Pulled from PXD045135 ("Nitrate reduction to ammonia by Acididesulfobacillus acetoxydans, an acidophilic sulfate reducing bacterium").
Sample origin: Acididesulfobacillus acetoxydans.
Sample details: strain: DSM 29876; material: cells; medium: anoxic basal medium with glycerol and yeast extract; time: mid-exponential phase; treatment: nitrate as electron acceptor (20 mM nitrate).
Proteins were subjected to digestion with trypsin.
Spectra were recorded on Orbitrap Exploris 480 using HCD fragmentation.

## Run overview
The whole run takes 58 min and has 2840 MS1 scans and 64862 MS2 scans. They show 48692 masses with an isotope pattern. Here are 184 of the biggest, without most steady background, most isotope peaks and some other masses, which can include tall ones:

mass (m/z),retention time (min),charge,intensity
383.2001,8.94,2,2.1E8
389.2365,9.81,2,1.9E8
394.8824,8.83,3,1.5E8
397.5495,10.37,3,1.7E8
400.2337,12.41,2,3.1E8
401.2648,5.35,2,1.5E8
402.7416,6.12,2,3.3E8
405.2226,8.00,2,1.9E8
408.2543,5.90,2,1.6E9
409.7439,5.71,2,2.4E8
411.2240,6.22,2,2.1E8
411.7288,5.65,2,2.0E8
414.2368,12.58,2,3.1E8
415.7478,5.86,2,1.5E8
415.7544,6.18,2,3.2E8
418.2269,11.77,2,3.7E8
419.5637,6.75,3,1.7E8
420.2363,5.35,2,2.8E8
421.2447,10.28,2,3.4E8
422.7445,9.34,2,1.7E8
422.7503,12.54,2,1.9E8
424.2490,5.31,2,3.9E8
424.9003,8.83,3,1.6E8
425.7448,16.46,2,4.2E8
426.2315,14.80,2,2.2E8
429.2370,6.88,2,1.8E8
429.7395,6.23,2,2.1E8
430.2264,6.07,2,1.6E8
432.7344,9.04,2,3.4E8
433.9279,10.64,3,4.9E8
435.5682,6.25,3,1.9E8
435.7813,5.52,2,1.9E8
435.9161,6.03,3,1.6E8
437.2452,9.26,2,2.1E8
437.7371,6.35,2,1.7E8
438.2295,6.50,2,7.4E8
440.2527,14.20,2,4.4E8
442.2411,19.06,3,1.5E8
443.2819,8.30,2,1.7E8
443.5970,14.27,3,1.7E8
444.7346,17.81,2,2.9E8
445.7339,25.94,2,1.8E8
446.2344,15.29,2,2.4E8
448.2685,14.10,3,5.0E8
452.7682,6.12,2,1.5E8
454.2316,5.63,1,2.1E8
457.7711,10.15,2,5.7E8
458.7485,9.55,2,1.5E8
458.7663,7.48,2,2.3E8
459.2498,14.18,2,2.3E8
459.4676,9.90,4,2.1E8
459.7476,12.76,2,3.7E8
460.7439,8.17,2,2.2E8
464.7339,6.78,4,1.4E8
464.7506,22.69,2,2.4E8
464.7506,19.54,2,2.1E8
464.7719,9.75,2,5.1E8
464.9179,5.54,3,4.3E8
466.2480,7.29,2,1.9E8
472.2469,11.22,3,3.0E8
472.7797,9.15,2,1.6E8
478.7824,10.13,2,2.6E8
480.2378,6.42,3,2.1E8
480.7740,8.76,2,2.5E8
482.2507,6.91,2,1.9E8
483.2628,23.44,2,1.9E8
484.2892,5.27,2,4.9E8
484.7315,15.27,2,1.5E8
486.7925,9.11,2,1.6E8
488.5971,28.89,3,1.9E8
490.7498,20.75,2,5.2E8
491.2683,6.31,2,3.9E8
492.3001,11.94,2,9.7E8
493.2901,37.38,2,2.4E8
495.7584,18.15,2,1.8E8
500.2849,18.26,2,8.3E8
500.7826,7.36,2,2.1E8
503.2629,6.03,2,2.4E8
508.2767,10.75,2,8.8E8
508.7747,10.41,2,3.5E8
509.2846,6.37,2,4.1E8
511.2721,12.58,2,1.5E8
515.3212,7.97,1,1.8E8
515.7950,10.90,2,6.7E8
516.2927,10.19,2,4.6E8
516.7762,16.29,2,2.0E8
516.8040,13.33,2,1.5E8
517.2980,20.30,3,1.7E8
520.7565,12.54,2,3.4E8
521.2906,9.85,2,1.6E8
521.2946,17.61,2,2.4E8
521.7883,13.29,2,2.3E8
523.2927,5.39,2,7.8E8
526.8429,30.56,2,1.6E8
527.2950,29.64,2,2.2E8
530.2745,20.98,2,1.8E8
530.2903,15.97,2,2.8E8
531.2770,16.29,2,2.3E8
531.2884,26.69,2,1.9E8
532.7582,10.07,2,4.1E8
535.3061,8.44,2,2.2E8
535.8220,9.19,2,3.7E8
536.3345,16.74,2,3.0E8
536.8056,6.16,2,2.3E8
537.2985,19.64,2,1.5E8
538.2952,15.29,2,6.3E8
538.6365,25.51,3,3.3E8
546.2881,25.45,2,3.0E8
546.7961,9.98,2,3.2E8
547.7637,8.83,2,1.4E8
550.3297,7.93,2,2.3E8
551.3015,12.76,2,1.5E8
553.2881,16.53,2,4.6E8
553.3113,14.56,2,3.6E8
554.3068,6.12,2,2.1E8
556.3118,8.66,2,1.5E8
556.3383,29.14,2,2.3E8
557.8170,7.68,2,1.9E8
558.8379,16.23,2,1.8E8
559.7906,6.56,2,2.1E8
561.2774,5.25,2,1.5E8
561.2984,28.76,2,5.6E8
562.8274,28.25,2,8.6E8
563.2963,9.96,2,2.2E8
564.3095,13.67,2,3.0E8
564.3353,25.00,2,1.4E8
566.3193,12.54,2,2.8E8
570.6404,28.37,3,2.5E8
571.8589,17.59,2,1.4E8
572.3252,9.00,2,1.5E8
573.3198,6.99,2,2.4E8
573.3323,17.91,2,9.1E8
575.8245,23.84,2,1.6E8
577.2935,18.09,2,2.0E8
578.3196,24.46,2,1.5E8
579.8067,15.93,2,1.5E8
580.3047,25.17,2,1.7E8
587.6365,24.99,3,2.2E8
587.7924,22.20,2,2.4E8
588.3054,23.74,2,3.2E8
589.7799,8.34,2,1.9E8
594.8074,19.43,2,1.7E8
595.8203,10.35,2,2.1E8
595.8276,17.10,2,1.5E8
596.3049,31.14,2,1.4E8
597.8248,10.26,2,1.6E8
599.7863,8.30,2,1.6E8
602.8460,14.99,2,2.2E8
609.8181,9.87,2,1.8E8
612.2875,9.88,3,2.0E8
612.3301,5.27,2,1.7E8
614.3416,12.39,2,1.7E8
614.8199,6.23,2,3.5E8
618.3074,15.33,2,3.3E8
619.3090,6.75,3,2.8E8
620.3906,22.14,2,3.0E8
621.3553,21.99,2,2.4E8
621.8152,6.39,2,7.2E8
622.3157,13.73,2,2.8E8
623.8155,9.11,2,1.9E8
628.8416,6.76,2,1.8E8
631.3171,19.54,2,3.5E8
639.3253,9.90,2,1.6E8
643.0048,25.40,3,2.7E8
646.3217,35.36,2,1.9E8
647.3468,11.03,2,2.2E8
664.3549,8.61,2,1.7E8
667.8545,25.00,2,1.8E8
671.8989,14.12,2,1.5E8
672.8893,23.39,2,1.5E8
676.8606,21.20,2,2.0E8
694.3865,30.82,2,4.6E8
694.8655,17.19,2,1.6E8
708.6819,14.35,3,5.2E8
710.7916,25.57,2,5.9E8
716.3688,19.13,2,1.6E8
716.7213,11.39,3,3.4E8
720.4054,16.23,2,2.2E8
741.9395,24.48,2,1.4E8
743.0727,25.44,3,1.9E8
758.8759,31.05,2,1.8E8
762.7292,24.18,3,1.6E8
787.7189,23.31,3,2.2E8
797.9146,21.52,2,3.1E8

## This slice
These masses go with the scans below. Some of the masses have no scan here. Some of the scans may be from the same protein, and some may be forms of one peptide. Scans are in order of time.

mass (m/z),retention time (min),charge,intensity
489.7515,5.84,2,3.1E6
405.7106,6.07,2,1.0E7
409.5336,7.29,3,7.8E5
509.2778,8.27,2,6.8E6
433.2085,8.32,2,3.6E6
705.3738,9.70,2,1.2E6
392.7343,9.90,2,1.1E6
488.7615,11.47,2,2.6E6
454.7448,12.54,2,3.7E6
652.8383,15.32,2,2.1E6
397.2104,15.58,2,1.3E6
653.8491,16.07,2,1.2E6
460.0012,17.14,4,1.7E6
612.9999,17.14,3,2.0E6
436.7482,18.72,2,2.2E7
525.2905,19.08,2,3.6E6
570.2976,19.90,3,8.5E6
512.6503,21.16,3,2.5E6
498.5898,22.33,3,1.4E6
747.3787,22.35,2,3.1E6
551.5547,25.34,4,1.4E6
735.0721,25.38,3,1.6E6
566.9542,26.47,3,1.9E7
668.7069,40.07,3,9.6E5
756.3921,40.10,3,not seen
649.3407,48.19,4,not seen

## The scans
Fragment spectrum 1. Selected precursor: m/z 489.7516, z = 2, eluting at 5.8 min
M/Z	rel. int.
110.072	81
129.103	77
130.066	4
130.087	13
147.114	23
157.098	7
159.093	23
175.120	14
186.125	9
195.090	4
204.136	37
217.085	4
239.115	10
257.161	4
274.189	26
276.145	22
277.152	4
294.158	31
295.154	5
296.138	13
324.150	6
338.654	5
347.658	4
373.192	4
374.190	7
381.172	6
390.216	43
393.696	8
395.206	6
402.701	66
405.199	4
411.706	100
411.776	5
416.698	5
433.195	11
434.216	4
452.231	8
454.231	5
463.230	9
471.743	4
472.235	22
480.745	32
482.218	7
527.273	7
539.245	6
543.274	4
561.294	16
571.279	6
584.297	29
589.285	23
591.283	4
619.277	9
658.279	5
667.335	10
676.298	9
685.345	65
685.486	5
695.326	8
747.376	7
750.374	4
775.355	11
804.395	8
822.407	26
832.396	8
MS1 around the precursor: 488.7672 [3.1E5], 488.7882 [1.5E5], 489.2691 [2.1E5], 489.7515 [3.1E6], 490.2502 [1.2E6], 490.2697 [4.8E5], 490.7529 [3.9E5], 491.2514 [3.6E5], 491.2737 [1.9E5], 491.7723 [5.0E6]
Ion assignments: 147.114 is y1 +K | 204.136 is y2 +G | 390.216 is y3 +W | 527.273 is y4 +H | 584.297 is y5 +G | 685.345 is y6 +T | 822.407 is y7 +H | 411.706 is y7(2+) | 157.098 is b2 +GV | 294.158 is b3 +H | 395.206 is b4 +T | 452.231 is b5 +G | 589.285 is b6 +H | 832.396 is b8 +WG | 416.698 is b8(2+) | 130.087 is y1-NH3 | 186.125 is y2-H2O | 373.192 is y3-NH3 | 667.335 is y6-H2O | 804.395 is y7-H2O | 402.701 is y7-H2O(2+) | 276.145 is b3-H2O | 434.216 is b5-H2O | 571.279 is b6-H2O | 129.103 is a2 | 561.294 is a6 | 480.745 is p-H2O(2+) | 195.090 is int GH | 239.115 is int HT | 296.138 is int HTG | 324.150 is int HW | 381.172 is int GHW | 433.195 is int HTGH | 482.218 is int TGHW | 110.072 is immonium H | 159.093 is immonium W
Suggested sequence: GVHTGHWGK (0.99)

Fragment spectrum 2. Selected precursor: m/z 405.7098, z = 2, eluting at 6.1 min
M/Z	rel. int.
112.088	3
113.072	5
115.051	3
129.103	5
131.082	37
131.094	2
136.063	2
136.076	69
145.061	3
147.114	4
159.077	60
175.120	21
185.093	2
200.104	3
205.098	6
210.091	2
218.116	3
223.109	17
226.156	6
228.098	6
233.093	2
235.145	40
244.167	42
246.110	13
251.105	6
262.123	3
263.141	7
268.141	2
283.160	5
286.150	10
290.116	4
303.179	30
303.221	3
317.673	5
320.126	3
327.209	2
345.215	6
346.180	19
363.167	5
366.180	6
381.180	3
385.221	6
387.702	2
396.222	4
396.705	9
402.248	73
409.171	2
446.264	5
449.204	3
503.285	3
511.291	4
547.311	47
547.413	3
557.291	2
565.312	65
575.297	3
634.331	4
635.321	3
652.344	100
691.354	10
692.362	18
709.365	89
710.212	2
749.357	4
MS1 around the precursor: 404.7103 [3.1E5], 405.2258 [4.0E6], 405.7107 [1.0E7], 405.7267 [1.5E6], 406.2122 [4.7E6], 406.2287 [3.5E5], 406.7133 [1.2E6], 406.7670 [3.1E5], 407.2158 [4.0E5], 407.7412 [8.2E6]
Ion assignments: 175.120 is y1 +R | 303.179 is y2 +Q | 402.248 is y3 +V | 565.312 is y4 +Y | 283.160 is y4(2+) | 652.344 is y5 +S | 709.365 is y6 +G | 159.077 is b2 +TG | 246.110 is b3 +S | 409.171 is b4 +Y | 286.150 is y2-NH3 | 385.221 is y3-NH3 | 634.331 is y5-H2O | 635.321 is y5-NH3 | 317.673 is y5-H2O(2+) | 691.354 is y6-H2O | 346.180 is y6-H2O(2+) | 228.098 is b3-H2O | 131.082 is a2 | 218.116 is a3 | 381.180 is a4 | 396.705 is p-H2O(2+) | 145.061 is int GS | 223.109 is int SY-CO | 233.093 is int SY-H2O | 235.145 is int YV-CO | 251.105 is int SY | 263.141 is int YV | 112.088 is immonium R-NH3 | 136.076 is immonium Y
Suggested sequence: TGSYVQR (0.99)

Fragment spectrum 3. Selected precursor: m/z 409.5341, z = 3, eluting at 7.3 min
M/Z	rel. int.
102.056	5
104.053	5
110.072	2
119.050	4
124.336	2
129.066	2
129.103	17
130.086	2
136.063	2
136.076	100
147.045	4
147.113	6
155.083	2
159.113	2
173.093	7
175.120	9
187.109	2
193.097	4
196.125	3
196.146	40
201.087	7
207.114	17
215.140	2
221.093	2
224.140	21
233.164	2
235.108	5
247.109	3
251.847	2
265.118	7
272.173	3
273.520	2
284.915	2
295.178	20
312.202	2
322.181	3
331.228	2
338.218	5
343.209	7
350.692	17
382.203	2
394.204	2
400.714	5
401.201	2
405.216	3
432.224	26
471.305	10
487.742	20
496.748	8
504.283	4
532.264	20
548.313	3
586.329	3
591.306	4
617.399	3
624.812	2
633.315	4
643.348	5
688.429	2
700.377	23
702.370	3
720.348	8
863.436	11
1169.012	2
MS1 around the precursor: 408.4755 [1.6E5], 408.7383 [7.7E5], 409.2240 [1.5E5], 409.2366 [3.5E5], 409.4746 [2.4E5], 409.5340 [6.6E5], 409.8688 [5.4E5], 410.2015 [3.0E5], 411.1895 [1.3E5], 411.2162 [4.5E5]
Ion assignments: 175.120 is y1 +R | 272.173 is y2 +P | 343.209 is y3 +A | 471.305 is y4 +K | 586.329 is y5 +D | 643.348 is y6 +G | 322.181 is y6(2+) | 700.377 is y7 +G | 350.692 is y7(2+) | 863.436 is y8 +Y | 432.224 is y8(2+) | 496.748 is y9(2+) +E | 532.264 is y10(2+) +A | 235.108 is b2 +YA | 487.742 is y9-H2O(2+) | 207.114 is a2 | 173.093 is int AE-CO | 193.097 is int YG-CO | 201.087 is int AE | 221.093 is int YG | 102.056 is immonium E | 136.076 is immonium Y
Suggested sequence: YAEYGGDKAPR (0.99)

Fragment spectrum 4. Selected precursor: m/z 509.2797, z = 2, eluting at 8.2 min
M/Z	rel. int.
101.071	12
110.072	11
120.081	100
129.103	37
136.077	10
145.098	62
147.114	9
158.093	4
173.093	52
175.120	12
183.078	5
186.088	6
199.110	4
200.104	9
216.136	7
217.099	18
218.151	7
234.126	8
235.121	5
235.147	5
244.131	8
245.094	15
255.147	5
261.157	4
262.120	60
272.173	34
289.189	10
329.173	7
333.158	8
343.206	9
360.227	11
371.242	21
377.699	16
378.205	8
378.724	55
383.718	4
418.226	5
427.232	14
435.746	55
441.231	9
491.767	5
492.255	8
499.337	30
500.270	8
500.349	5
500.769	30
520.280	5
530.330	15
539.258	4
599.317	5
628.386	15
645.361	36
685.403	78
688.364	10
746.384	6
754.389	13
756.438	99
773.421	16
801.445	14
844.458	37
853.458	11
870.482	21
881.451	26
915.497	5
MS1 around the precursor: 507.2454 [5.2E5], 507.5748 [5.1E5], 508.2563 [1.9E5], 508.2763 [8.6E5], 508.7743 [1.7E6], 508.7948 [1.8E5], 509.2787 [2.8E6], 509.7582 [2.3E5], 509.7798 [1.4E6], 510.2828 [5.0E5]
Ion assignments: 175.120 is y1 +R | 272.173 is y2 +P | 371.242 is y3 +V | 499.337 is y4 +K | 628.386 is y5 +E | 685.403 is y6 +G | 343.206 is y6(2+) | 756.438 is y7 +A | 378.724 is y7(2+) | 870.482 is y8 +N | 435.746 is y8(2+) | 262.120 is b2 +FN | 333.158 is b3 +A | 746.384 is b7 | 158.093 is y1-NH3 | 255.147 is y2-NH3 | 853.458 is y8-NH3 | 427.232 is y8-NH3(2+) | 245.094 is b2-NH3 | 234.126 is a2 | 500.270 is p-H2O(2+) | 500.769 is p-NH3(2+) | 186.088 is int NA | 120.081 is immonium F
Suggested sequence: FNAGEKVPR (0.99)
Probably co-isolated: TAAQDGLAAAK/2 at m/z 508.77, with 147.114 is y1 | 173.093 is b2 | 218.151 is y2 | 244.131 is b3 | 289.189 is y3 | 360.227 is y4 | 530.330 is y6 | 645.361 is y7 | 773.421 is y8 | 844.458 is y9 | 915.497 is y10

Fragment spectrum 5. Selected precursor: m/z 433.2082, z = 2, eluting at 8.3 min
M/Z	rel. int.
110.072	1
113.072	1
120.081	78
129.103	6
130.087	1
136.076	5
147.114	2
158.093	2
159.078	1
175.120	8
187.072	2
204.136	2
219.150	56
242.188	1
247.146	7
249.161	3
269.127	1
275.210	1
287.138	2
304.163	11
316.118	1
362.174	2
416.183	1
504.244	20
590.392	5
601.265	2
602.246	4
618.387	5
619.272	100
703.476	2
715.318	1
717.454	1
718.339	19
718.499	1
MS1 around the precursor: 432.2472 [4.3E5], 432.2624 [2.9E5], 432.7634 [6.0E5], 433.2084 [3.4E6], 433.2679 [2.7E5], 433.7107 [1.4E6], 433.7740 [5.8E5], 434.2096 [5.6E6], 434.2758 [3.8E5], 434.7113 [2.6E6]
Ion assignments: 175.120 is y1 +R | 304.163 is y2 +E | 504.244 is y4 +AE | 619.272 is y5 +D | 718.339 is y6 +V | 247.146 is b2 +FV | 362.174 is b3 +D | 158.093 is y1-NH3 | 287.138 is y2-NH3 | 416.183 is y3-NH3 | 601.265 is y5-H2O | 602.246 is y5-NH3 | 219.150 is a2 | 159.078 is int DA-CO | 187.072 is int DA | 316.118 is int DAE | 120.081 is immonium F
Suggested sequence: FVDAEER (0.99)

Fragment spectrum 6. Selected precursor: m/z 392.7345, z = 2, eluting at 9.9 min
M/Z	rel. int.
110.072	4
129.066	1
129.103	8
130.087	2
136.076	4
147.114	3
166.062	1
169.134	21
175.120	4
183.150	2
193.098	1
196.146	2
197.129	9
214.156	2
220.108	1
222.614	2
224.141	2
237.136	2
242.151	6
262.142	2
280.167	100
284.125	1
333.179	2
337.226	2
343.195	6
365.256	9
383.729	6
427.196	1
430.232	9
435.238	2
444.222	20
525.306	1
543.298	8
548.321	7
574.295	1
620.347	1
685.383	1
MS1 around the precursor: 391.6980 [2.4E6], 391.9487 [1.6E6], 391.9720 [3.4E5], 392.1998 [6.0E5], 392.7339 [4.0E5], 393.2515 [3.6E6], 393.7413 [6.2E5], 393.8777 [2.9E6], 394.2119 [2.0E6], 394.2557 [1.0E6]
Ion assignments: 147.114 is y1 +K | 262.142 is y2 +D | 333.179 is y3 +A | 430.232 is y4 +P | 242.151 is b2 +QI | 129.103 is y1-H2O | 130.087 is y1-NH3 | 525.306 is y5-H2O | 224.141 is b2-H2O | 337.226 is b3-H2O | 620.347 is b6-H2O | 214.156 is a2 | 383.729 is p-H2O(2+)
Suggested sequence: QILPADK (0.99)

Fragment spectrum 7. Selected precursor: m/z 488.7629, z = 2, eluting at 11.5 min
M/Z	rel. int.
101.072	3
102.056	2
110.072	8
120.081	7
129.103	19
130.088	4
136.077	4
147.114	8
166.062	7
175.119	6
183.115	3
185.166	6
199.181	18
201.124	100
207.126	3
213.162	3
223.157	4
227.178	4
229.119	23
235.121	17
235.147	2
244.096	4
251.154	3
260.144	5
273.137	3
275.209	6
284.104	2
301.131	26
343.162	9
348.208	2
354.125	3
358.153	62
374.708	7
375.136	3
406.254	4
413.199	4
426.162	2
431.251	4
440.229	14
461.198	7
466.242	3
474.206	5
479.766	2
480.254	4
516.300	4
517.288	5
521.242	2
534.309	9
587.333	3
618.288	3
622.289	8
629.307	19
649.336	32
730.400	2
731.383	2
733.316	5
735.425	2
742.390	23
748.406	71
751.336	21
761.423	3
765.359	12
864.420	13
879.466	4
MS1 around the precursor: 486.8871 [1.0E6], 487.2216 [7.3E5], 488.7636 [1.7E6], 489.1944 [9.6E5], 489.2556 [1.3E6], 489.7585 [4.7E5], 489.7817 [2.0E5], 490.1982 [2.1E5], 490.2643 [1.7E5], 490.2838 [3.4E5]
Ion assignments: 147.114 is y1 +K | 275.209 is y2 +K | 406.254 is y3 +M | 534.309 is y4 +Q | 649.336 is y5 +D | 748.406 is y6 +V | 374.708 is y6(2+) | 431.251 is y7(2+) +I | 229.119 is b2 +DI | 129.103 is y1-H2O | 130.088 is y1-NH3 | 516.300 is y4-H2O | 517.288 is y4-NH3 | 730.400 is y6-H2O | 731.383 is y6-NH3 | 201.124 is a2 | 480.254 is p-NH3(2+) | 185.166 is int IV-CO | 213.162 is int IV | 244.096 is int DQ | 260.144 is int MK | 343.162 is int VDQ | 375.136 is int DQM | 474.206 is int VDQM | 101.072 is immonium Q
Suggested sequence: DIVDQMKK (0.99)

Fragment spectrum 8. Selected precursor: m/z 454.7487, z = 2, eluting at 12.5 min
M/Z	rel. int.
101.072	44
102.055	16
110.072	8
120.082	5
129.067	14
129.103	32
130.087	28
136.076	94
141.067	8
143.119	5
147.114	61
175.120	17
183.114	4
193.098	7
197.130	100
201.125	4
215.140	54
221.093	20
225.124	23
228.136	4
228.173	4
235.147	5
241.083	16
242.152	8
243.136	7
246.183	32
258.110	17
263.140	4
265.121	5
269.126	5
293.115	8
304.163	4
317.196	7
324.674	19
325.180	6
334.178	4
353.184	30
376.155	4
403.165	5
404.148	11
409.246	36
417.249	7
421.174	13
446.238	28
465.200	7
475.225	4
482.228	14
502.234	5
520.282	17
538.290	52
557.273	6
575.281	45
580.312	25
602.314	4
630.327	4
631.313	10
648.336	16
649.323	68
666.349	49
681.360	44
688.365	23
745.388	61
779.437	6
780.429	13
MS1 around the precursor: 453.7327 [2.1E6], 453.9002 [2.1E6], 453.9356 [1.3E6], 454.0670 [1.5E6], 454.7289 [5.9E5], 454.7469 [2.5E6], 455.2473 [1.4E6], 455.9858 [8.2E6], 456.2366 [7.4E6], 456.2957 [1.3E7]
Ion assignments: 175.120 is y1 +R | 304.163 is y2 +E | 417.249 is y3 +I | 580.312 is y4 +Y | 681.360 is y5 +T | 780.429 is y6 +V | 129.067 is b2 +GA | 228.136 is b3 +V | 101.072 is a2 | 446.238 is p-NH3(2+) | 102.055 is immonium E | 136.076 is immonium Y
Suggested sequence: GAVTYIER (0.99)

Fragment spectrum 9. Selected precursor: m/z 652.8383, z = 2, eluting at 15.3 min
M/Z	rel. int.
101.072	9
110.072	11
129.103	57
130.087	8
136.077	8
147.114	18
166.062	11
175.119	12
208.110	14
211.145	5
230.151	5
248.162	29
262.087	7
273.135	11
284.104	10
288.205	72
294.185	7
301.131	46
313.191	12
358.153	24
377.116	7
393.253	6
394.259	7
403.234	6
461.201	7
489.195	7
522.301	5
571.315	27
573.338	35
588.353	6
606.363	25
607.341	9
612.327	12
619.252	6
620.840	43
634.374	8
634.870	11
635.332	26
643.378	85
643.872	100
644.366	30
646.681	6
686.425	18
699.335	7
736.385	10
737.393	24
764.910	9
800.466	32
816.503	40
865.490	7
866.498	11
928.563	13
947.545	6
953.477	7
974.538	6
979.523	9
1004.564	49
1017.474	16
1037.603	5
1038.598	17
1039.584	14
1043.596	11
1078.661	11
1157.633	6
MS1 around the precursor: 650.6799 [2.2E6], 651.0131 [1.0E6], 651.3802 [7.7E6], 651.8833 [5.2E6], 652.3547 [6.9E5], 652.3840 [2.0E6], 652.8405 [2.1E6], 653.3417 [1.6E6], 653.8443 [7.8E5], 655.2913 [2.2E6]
Ion assignments: 175.119 is y1 +R | 288.205 is y2 +L | 403.234 is y3 +D | 573.338 is y5 +GL | 686.425 is y6 +I | 800.466 is y7 +N | 928.563 is y8 +K | 1043.596 is y9 +D | 522.301 is y9(2+) | 1157.633 is y10 +N | 262.087 is b2 +M(+15.99)N | 377.116 is b3 +D | 619.252 is b5 +KN | 1017.474 is b9 | 953.477 is b9-CH4SO | 620.840 is p-CH4SO(2+)
Suggested sequence: M(+15.99)NDKNIGLDLR (0.99)

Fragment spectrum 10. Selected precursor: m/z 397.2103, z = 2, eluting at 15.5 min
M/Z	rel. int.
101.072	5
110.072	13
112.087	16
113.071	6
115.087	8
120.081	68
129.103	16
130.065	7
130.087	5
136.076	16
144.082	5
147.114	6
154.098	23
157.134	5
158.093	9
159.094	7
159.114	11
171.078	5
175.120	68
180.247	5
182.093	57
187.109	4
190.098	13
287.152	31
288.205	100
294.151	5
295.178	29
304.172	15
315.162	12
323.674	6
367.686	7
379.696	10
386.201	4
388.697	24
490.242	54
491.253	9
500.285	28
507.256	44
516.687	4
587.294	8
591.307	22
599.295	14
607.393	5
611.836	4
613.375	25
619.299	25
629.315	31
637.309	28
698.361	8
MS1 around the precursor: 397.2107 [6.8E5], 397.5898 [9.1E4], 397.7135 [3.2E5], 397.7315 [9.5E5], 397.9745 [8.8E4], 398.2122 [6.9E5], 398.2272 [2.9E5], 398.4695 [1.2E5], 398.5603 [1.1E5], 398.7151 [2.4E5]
Ion assignments: none made
Suggested sequence: not identified

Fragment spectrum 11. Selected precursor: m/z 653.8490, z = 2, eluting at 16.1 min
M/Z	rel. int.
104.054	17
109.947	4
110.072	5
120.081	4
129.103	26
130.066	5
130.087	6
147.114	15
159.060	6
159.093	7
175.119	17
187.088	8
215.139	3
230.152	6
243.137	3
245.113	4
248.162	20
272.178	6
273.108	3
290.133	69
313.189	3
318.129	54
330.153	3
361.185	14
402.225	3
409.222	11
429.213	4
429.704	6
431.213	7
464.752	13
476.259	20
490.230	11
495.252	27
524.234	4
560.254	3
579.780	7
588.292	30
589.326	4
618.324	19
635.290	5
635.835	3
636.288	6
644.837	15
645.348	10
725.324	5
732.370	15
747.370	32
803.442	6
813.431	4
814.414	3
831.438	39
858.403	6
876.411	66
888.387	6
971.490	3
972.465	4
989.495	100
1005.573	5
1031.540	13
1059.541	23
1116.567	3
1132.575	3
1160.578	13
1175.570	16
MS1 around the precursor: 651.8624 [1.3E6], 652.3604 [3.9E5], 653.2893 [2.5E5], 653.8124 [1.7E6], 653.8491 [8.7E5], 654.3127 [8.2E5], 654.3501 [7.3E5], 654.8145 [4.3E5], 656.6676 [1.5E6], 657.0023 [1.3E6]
Ion assignments: 147.114 is y1 +K | 248.162 is y2 +T | 476.259 is y4 +PM | 589.326 is y10(2+) | 732.370 is b6 | 831.438 is b7 +V | 464.752 is b8(2+) +P | 1059.541 is b9 +M | 1160.578 is b10 +T | 129.103 is y1-H2O | 130.087 is y1-NH3 | 230.152 is y2-H2O | 813.431 is b7-H2O | 814.414 is b7-NH3 | 803.442 is a7 | 1031.540 is a9 | 644.837 is p-H2O(2+) | 104.054 is immonium M | 120.081 is immonium F
Suggested sequence: EFIRGEVPMTK (0.99)
Probably co-isolated: MWLEEKEGER/2 at m/z 653.81, with 175.119 is y1 | 318.129 is b2 | 361.185 is y3 | 431.213 is b3 | 490.230 is y4 | 560.254 is b4 | 618.324 is y5 | 747.370 is y6 | 876.411 is y7 | 989.495 is y8 | 1175.570 is y9

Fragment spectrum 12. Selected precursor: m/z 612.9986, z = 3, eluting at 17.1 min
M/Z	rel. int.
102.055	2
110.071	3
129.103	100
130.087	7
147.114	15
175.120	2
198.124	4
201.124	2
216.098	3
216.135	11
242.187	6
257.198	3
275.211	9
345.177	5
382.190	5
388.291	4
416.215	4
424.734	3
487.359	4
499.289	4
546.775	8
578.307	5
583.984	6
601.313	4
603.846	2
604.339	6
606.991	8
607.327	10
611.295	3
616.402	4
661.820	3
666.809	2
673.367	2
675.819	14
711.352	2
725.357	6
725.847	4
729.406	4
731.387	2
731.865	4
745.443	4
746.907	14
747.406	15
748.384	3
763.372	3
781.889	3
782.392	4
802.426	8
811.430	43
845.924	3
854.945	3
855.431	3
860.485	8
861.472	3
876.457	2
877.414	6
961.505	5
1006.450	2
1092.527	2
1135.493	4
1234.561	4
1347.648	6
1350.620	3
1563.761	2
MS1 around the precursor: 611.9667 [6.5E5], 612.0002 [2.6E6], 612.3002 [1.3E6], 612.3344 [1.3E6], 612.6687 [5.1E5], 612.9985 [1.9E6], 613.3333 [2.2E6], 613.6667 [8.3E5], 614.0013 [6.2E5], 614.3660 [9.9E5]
Ion assignments: 147.114 is y1 +K | 275.211 is y2 +K | 388.291 is y3 +L | 487.359 is y4 +V | 616.402 is y5 +E | 745.443 is y6 +E | 860.485 is y7 +D | 961.505 is y8 +T | 673.367 is y11(2+) +RDL | 746.907 is y12(2+) +F | 811.430 is y13(2+) +E | 583.984 is y14(3+) +K | 216.135 is b2 +SK | 345.177 is b3 +E | 763.372 is b6 +FRD | 382.190 is b6(2+) | 876.457 is b7 +L | 1092.527 is b9 +TD | 546.775 is b9(2+) | 611.295 is b10(2+) +E | 1350.620 is b11 +E | 675.819 is b11(2+) | 725.357 is b12(2+) +V | 781.889 is b13(2+) +L | 845.924 is b14(2+) +K | 129.103 is y1-H2O | 130.087 is y1-NH3 | 257.198 is y2-H2O | 802.426 is y13-H2O(2+) | 198.124 is b2-H2O | 666.809 is b11-H2O(2+) | 606.991 is p-H2O(3+) | 607.327 is p-NH3(3+) | 242.187 is int LK | 102.055 is immonium E | 747.406 is y12(2+) iso1 | 782.392 is b13(2+) iso1
Suggested sequence: SKEFRDLTDEEVLKK (0.99)

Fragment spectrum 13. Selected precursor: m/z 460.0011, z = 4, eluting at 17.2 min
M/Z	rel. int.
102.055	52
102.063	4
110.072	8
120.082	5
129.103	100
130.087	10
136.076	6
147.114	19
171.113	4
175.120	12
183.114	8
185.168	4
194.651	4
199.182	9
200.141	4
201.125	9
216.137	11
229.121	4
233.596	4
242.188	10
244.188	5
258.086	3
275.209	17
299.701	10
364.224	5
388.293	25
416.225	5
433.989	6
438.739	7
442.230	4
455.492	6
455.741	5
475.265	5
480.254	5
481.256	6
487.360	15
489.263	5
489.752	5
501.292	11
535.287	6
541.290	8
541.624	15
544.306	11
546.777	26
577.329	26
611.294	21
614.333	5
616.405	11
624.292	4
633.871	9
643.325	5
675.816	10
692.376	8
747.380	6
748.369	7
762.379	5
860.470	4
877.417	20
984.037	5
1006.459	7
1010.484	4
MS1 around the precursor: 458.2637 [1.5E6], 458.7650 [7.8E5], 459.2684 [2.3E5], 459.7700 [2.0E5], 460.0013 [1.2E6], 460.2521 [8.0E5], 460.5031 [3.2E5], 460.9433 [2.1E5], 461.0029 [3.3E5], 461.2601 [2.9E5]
The same neutral mass as scan 12, in a different charge state and at about the same time. The peaks in common include scan 12's b10(2+), b11(2+), y1, y2, y3, y4, y5 and y7.
Ion assignments: 147.114 is y1 +K | 275.209 is y2 +K | 388.293 is y3 +L | 194.651 is y3(2+) | 487.360 is y4 +V | 244.188 is y4(2+) | 616.405 is y5 +E | 860.470 is y7 +DE | 481.256 is y8(2+) +T | 541.290 is y13(3+) | 216.137 is b2 +SK | 438.739 is b7(2+) | 489.263 is b8(2+) +T | 546.777 is b9(2+) +D | 611.294 is b10(2+) +E | 675.816 is b11(2+) +E | 129.103 is y1-H2O | 130.087 is y1-NH3 | 299.701 is y5-H2O(2+) | 364.224 is y6-H2O(2+) | 480.254 is b8-H2O(2+) | 455.492 is p-H2O(4+) | 455.741 is p-NH3(4+) | 102.055 is immonium E | 120.082 is immonium F | 541.624 is y13(3+) iso1
Suggested sequence: SKEFRDLTDEEVLKK (0.99)

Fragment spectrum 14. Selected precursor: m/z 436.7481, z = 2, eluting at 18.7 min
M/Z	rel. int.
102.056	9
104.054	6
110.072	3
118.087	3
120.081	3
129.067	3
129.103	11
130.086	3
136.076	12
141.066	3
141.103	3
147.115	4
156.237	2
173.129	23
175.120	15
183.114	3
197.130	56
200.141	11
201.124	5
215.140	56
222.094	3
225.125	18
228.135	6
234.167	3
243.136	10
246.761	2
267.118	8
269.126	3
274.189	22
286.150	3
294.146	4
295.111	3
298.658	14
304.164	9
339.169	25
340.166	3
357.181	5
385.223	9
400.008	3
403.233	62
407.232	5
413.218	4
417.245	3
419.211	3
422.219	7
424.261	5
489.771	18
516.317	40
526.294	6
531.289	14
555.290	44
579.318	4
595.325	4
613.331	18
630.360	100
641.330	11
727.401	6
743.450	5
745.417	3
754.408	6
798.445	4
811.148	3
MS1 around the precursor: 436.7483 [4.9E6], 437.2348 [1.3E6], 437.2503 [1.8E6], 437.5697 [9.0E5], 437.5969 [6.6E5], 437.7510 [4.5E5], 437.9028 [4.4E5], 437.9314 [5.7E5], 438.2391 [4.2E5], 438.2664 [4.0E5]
Ion assignments: 118.087 is y1 +V | 274.189 is y2 +R | 403.233 is y3 +E | 516.317 is y4 +I | 630.360 is y5 +N | 743.450 is y6 +L | 243.136 is b2 +EL | 357.181 is b3 +N | 385.223 is y3-H2O | 613.331 is y5-NH3 | 225.125 is b2-H2O | 339.169 is b3-H2O | 102.056 is a1 | 215.140 is a2 | 200.141 is int LN-CO | 228.135 is int LN | 286.150 is int ER
Suggested sequence: ELNIERV (0.99)

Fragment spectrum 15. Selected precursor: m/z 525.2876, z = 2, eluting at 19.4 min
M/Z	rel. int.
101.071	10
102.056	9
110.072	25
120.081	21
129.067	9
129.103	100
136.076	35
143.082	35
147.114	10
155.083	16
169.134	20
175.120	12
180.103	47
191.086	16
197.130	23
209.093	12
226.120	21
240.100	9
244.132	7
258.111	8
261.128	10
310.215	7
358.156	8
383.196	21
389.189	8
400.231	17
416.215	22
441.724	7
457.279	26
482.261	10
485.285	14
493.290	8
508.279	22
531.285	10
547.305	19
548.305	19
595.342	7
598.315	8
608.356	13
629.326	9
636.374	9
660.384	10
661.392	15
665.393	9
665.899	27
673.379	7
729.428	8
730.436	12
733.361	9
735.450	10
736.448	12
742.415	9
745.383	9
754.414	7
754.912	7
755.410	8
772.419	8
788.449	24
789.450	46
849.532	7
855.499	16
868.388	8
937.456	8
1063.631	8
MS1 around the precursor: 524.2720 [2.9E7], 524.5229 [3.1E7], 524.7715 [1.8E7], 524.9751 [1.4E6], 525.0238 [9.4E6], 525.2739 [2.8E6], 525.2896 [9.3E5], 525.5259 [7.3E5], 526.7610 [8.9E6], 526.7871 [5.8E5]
Ion assignments: 147.114 is y1 +K | 548.305 is y5 | 661.392 is y6 +L | 789.450 is y7 +Q | 261.128 is b2 +M(+15.99)I | 389.189 is b3 +Q | 129.103 is y1-H2O | 531.285 is y5-NH3 | 772.419 is y7-NH3 | 197.130 is b2-CH4SO | 493.290 is p-CH4SO(2+) | 101.071 is immonium Q
Suggested sequence: M(+15.99)IQLTNVSK (0.90)

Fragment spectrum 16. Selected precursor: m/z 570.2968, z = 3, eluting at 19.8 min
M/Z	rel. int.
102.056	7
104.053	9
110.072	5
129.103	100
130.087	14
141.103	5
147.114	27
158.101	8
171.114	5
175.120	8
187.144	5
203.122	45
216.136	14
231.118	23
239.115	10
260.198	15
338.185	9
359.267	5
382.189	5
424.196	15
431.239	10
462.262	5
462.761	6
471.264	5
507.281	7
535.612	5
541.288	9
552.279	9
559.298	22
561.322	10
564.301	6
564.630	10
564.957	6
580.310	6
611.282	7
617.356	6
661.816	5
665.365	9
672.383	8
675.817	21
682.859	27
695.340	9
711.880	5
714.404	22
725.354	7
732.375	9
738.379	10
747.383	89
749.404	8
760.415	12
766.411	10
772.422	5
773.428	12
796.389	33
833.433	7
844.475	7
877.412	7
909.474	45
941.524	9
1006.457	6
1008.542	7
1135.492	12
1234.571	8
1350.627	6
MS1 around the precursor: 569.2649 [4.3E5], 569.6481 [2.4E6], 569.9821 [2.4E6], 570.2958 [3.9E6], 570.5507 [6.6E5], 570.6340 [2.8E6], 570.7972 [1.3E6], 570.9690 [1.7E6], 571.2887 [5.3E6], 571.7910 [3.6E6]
Relative to scan 12, the neutral mass is about 128.11 Da lighter. Recurring here: scan 12's b2, b6(2+), b11, b11(2+), b12(2+) and y1. Moved by the same mass, divided by the ion's charge: scan 12's y7 to 732.375 (y6 here), y12(2+) to 682.859 (y11(2+) here), y13(2+) to 747.383 (y12(2+) here), y14(3+) to 541.288 (y13(3+) here).
Ion assignments: 147.114 is y1 +K | 260.198 is y2 +L | 359.267 is y3 +V | 617.356 is y5 +EE | 732.375 is y6 +D | 833.433 is y7 +T | 682.859 is y11(2+) | 747.383 is y12(2+) +E | 541.288 is y13(3+) +K | 216.136 is b2 +SK | 382.189 is b6(2+) | 1350.627 is b11 | 675.817 is b11(2+) | 725.354 is b12(2+) +V | 129.103 is y1-H2O | 130.087 is y1-NH3 | 738.379 is y12-H2O(2+) | 564.301 is p-H2O(3+) | 564.630 is p-NH3(3+) | 561.322 is int KEFR | 102.056 is immonium E
Suggested sequence: SKEFRDLTDEEVLK (0.99)
Probably co-isolated: THVVDLTPATIQANAR/3 at m/z 569.65, with 175.120 is y1 | 239.115 is b2 | 338.185 is b3 | 431.239 is y4 | 552.279 is b5 | 559.298 is y5 | 665.365 is b6 | 672.383 is y6 | 766.411 is b7 | 773.428 is y7 | 844.475 is y8 | 941.524 is y9

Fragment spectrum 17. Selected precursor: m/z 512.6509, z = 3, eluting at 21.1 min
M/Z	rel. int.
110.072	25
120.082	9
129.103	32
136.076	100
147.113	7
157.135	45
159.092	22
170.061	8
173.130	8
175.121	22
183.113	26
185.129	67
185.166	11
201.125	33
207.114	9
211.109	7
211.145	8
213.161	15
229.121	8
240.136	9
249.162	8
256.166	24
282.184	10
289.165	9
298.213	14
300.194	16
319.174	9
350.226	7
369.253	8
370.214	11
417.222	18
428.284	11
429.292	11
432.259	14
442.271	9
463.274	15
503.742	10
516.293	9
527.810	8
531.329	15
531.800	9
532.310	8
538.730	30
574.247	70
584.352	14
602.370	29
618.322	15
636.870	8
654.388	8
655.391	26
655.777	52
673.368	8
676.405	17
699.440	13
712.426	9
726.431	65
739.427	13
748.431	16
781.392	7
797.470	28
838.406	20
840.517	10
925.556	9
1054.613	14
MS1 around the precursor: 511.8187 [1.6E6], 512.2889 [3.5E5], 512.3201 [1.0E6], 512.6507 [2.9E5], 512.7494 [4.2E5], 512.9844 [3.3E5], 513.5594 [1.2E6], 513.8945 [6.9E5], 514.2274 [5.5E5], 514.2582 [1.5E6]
Ion assignments: 175.121 is y1 +R | 289.165 is y3 +GG | 417.222 is y4 +Q | 516.293 is y5 +V | 726.431 is y7 +PL | 797.470 is y8 +A | 925.556 is y9 +K | 463.274 is y9(2+) | 1054.613 is y10 +E | 527.810 is y10(2+) | 584.352 is y11(2+) +I | 676.405 is y13(2+) +AI | 185.129 is b2 +LA | 256.166 is b3 +A | 369.253 is b4 +I | 157.135 is a2 | 282.184 is int APL | 298.213 is int AII | 442.271 is int IEKA
Suggested sequence: LAAIIEKAPLVQGGR (0.99)

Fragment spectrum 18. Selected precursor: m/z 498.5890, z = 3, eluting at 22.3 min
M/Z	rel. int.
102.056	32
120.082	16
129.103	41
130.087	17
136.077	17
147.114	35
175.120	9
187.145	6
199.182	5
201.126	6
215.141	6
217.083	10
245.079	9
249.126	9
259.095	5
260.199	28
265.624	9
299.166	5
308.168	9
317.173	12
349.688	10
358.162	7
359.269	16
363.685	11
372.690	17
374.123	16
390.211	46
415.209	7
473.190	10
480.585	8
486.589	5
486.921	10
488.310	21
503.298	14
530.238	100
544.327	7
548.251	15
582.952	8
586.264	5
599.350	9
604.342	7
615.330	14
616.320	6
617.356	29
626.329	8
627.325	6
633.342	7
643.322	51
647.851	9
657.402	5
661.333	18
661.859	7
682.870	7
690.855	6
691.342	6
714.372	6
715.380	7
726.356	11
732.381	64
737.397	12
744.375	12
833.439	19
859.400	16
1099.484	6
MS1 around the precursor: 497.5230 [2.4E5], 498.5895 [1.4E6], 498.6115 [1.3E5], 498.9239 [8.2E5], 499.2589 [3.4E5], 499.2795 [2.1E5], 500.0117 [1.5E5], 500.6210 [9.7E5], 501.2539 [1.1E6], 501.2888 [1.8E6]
Relative to scan 16, the neutral mass is about 215.12 Da lighter. The peaks in common include scan 16's y1, y2, y3, y5, y6, y7 and y11(2+).
Ion assignments: 147.114 is y1 +K | 260.199 is y2 +L | 359.269 is y3 +V | 488.310 is y4 +E | 617.356 is y5 +E | 732.381 is y6 +D | 833.439 is y7 +T | 682.870 is y11(2+) | 548.251 is b4 | 661.333 is b5 +L | 129.103 is y1-H2O | 130.087 is y1-NH3 | 599.350 is y5-H2O | 714.372 is y6-H2O | 415.209 is b3-H2O | 530.238 is b4-H2O | 265.624 is b4-H2O(2+) | 643.322 is b5-H2O | 744.375 is b6-H2O | 372.690 is b6-H2O(2+) | 859.400 is b7-H2O | 102.056 is a1 | 249.126 is a2 | 633.342 is a5 | 187.145 is int LT-CO | 215.141 is int LT | 217.083 is int TD | 245.079 is int DE | 259.095 is int EE | 358.162 is int EEV | 374.123 is int DEE | 473.190 is int DEEV | 120.082 is immonium F
Suggested sequence: EFRDLTDEEVLK (0.99)

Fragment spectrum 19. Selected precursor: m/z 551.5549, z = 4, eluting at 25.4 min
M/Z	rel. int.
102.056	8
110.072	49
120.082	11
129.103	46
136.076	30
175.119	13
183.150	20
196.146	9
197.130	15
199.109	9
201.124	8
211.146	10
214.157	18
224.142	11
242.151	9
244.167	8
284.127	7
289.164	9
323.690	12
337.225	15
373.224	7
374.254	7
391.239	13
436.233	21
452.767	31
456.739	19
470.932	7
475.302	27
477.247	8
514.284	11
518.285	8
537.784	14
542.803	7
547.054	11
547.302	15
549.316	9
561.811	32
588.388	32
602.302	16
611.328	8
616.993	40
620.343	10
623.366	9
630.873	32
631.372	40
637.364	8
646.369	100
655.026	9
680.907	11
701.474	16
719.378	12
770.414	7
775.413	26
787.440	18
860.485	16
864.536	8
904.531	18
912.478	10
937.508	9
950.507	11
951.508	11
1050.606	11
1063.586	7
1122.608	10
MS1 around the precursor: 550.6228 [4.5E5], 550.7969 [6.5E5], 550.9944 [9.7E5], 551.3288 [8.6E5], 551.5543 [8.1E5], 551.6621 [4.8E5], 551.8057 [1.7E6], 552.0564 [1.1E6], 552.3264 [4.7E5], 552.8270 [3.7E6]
Ion assignments: 175.119 is y1 +R | 289.164 is y3 +GG | 436.233 is y4 +F | 549.316 is y5 +L | 646.369 is y6 +P | 323.690 is y6(2+) | 775.413 is y7 +E | 912.478 is y8 +H | 456.739 is y8(2+) | 1122.608 is y10 +PL | 561.811 is y10(2+) | 719.378 is y13(2+) +ESV | 616.993 is y17(3+) | 242.151 is b2 +QI | 224.142 is b2-H2O | 337.225 is b3-H2O | 620.343 is b6-H2O | 1063.586 is b10-H2O | 637.364 is b12-H2O(2+) | 770.414 is b14-H2O(2+) | 214.157 is a2 | 547.054 is p-H2O(4+) | 547.302 is p-NH3(4+) | 183.150 is int LP-CO | 197.130 is int VP | 211.146 is int LP | 284.127 is int PAD | 477.247 is int PLHE | 102.056 is immonium E | 110.072 is immonium H | 120.082 is immonium F
Suggested sequence: QILPADKESVPLHEPLFGGR (0.99)
Probably co-isolated: KYVPLGEYLLTAKR/3 at m/z 550.99, with 374.254 is y3 | 391.239 is b3 | 475.302 is y4 | 588.388 is y5 | 701.474 is y6 | 787.440 is b7 | 864.536 is y7 | 950.507 is b8

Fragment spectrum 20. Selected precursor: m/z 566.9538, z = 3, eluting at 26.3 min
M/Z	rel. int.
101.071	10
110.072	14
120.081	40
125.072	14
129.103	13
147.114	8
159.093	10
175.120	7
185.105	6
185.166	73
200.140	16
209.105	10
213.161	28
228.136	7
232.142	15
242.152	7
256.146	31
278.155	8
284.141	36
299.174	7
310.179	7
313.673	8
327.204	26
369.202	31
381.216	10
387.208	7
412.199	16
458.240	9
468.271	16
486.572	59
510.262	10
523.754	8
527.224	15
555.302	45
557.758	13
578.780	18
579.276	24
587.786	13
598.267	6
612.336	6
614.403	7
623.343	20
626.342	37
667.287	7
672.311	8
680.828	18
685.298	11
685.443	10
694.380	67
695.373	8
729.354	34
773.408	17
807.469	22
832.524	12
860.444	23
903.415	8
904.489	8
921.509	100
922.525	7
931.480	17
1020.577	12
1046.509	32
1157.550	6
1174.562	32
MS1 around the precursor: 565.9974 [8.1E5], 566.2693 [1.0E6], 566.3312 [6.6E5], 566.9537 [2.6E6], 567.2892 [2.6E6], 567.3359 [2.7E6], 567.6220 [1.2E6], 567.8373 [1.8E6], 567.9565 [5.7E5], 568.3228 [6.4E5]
Ion assignments: 175.120 is y1 +R | 232.142 is y2 +G | 369.202 is y3 +H | 185.105 is y3(2+) | 468.271 is y4 +V | 555.302 is y5 +S | 278.155 is y5(2+) | 626.342 is y6 +A | 313.673 is y6(2+) | 773.408 is y7 +F | 387.208 is y7(2+) | 860.444 is y8 +S | 931.480 is y9 +A | 1046.509 is y10 +D | 523.754 is y10(2+) | 1174.562 is y11 +Q | 587.786 is y11(2+) | 680.828 is y12(2+) +W | 729.354 is y13(2+) +P | 486.572 is y13(3+) | 242.152 is b3 +AGI | 1157.550 is y11-NH3 | 578.780 is y11-H2O(2+) | 579.276 is y11-NH3(2+) | 672.311 is y12-NH3(2+) | 101.071 is a2 | 256.146 is int PW-CO | 284.141 is int PW | 412.199 is int PWQ | 527.224 is int PWQD | 598.267 is int PWQDA | 685.298 is int PWQDAS | 110.072 is immonium H | 120.081 is immonium F | 159.093 is immonium W
Suggested sequence: AGIPWQDASFASVHGR (0.99)
Probably co-isolated: LVNIAIEAYK/2 at m/z 567.34, with 147.114 is y1 | 213.161 is b2 | 310.179 is y2 | 327.204 is b3 | 381.216 is y3 | 510.262 is y4 | 623.343 is y5 | 694.380 is y6 | 807.469 is y7 | 921.509 is y8 | 1020.577 is y9

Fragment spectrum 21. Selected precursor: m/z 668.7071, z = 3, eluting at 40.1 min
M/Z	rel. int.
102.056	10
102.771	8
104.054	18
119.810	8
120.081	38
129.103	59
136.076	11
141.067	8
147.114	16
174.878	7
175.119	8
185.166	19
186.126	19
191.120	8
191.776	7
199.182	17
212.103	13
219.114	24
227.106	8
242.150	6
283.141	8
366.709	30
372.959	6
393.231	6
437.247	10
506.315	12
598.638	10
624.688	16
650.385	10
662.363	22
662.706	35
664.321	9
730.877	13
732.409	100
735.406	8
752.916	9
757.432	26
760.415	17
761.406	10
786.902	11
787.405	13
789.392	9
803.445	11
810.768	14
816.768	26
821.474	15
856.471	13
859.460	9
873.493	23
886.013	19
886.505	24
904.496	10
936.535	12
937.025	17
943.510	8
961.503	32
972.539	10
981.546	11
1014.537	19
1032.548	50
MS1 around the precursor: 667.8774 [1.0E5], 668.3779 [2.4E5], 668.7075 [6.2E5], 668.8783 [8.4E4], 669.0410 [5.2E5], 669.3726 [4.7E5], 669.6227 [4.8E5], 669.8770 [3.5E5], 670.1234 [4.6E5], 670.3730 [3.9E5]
Ion assignments: 175.119 is y1 +R | 393.231 is y3 +FA | 506.315 is y4 +I | 732.409 is y6 +PE | 366.709 is y6(2+) | 803.445 is y7 +A | 904.496 is y8 +T | 961.503 is y9 +G | 1032.548 is y10 +A | 219.114 is b2 +FA | 760.415 is b7 | 873.493 is b8 +L | 972.539 is b9 +V | 943.510 is y9-H2O | 1014.537 is y10-H2O | 856.471 is b8-NH3 | 191.120 is a2 | 662.706 is p-H2O(3+) | 227.106 is int PE | 242.150 is int LQ | 102.056 is immonium E | 120.081 is immonium F
Suggested sequence: FAVSNLQLVAGTAPEIFAR (0.99)

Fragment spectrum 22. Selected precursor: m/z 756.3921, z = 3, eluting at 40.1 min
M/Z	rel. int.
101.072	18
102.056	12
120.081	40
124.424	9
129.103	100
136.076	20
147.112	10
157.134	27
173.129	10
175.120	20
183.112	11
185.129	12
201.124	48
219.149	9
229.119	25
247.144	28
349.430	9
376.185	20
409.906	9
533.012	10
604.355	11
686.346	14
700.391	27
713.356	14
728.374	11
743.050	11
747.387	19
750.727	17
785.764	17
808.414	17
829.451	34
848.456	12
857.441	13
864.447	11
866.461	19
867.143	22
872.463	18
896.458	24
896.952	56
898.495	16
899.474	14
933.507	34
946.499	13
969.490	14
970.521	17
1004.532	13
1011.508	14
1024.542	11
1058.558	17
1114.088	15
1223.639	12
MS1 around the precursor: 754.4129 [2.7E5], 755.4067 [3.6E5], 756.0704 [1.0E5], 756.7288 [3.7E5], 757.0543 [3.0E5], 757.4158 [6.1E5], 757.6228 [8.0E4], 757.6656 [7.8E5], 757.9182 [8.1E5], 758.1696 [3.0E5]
Ion assignments: none made
Suggested sequence: unidentified

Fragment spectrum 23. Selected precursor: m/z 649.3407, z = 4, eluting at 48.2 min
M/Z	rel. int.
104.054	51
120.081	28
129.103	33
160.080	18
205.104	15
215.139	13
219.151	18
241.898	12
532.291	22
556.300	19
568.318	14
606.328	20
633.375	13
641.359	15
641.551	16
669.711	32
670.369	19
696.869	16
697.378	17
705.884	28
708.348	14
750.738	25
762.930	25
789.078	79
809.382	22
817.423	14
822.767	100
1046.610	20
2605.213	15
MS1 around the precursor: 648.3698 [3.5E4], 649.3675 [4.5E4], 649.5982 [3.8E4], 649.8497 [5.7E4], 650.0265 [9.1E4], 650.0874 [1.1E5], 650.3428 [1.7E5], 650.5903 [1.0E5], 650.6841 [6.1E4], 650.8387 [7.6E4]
Ion assignments: none made
Suggested sequence: unknown

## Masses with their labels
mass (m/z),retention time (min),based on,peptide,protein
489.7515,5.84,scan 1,GVHTGHWGK,DegT/DnrJ/EryC1/StrS aminotransferase family (A0A8S0W5I8)
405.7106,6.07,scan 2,TGSYVQR,efp
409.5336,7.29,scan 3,YAEYGGDKAPR,Fumarate reductase/succinate dehydrogenase flavoprotein domain protein (A0A8S0Y4W5)
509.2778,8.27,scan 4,FNAGEKVPR,efp
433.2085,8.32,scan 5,FVDAEER,DegT/DnrJ/EryC1/StrS aminotransferase family (A0A8S0W5I8)
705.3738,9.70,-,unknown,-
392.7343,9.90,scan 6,QILPADK,DegT/DnrJ/EryC1/StrS aminotransferase family (A0A8S0W5I8)
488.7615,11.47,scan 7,DIVDQMKK,ftsE
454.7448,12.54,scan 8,GAVTYIER,Fumarate reductase/succinate dehydrogenase flavoprotein domain protein (A0A8S0Y4W5)
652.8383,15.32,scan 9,M(+15.99)NDKNIGLDLR,DegT/DnrJ/EryC1/StrS aminotransferase family (A0A8S0W5I8)
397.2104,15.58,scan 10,unknown,-
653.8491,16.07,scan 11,EFIRGEVPMTK,Cobalt-precorrin-7 (C15)-methyltransferase [decarboxylating]/trimethylsulfonium-tetrahydrofolate N-methyltransferase (A0A8S0WGH9)
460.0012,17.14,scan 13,SKEFRDLTDEEVLKK,rpmC
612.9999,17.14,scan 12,SKEFRDLTDEEVLKK,rpmC
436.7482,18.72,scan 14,ELNIERV,rpmC
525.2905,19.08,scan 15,M(+15.99)IQLTNVSK,ftsE
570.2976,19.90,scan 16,SKEFRDLTDEEVLK,rpmC
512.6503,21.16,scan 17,LAAIIEKAPLVQGGR,Cobalt-precorrin-7 (C15)-methyltransferase [decarboxylating]/trimethylsulfonium-tetrahydrofolate N-methyltransferase (A0A8S0WGH9)
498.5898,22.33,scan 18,EFRDLTDEEVLK,rpmC
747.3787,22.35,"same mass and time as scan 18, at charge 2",EFRDLTDEEVLK,rpmC
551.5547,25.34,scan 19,QILPADKESVPLHEPLFGGR,DegT/DnrJ/EryC1/StrS aminotransferase family (A0A8S0W5I8)
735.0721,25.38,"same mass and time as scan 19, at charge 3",QILPADKESVPLHEPLFGGR,DegT/DnrJ/EryC1/StrS aminotransferase family (A0A8S0W5I8)
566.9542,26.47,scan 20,AGIPWQDASFASVHGR,Cobalt-precorrin-7 (C15)-methyltransferase [decarboxylating]/trimethylsulfonium-tetrahydrofolate N-methyltransferase (A0A8S0WGH9)
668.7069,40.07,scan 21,FAVSNLQLVAGTAPEIFAR,Cobalt-precorrin-7 (C15)-methyltransferase [decarboxylating]/trimethylsulfonium-tetrahydrofolate N-methyltransferase (A0A8S0WGH9)
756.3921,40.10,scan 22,unknown,-
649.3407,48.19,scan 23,unknown,-

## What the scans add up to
- Scans 1, 5, 6, 9 and 19: 5 peptides of DegT/DnrJ/EryC1/StrS aminotransferase family (DEACI_2050, A0A8S0W5I8). These scans cover residues 8-18, 26-45, 130-136 and 212-220 of its 406 residues.
- Scans 2 and 4: 2 peptides of Elongation factor P (efp, A0A8S0WZS4). These scans cover residues 54-62 and 178-184 of its 185 residues.
- Scans 3 and 8: 2 peptides of Fumarate reductase/succinate dehydrogenase flavoprotein domain protein (DEACI_3800, A0A8S0Y4W5). These scans cover residues 282-292 and 411-418 of its 583 residues.
- Scans 7 and 15: 2 peptides of Cell division ATP-binding protein FtsE (ftsE, A0A8S0WDZ0). These scans cover residues 1-9 and 198-205 of its 228 residues.
- Scans 11, 17, 20 and 21: 4 peptides of Cobalt-precorrin-7 (C15)-methyltransferase [decarboxylating]/trimethylsulfonium-tetrahydrofolate N-methyltransferase (DEACI_2573, A0A8S0WGH9). These scans cover residues 112-127, 223-233, 295-313 and 329-343 of its 405 residues.
- Scans 12, 13, 14, 16 and 18: 4 peptides of Large ribosomal subunit protein uL29 (rpmC, A0A8S0W6U4). These scans cover residues 3-17 and 61-67 of its 67 residues.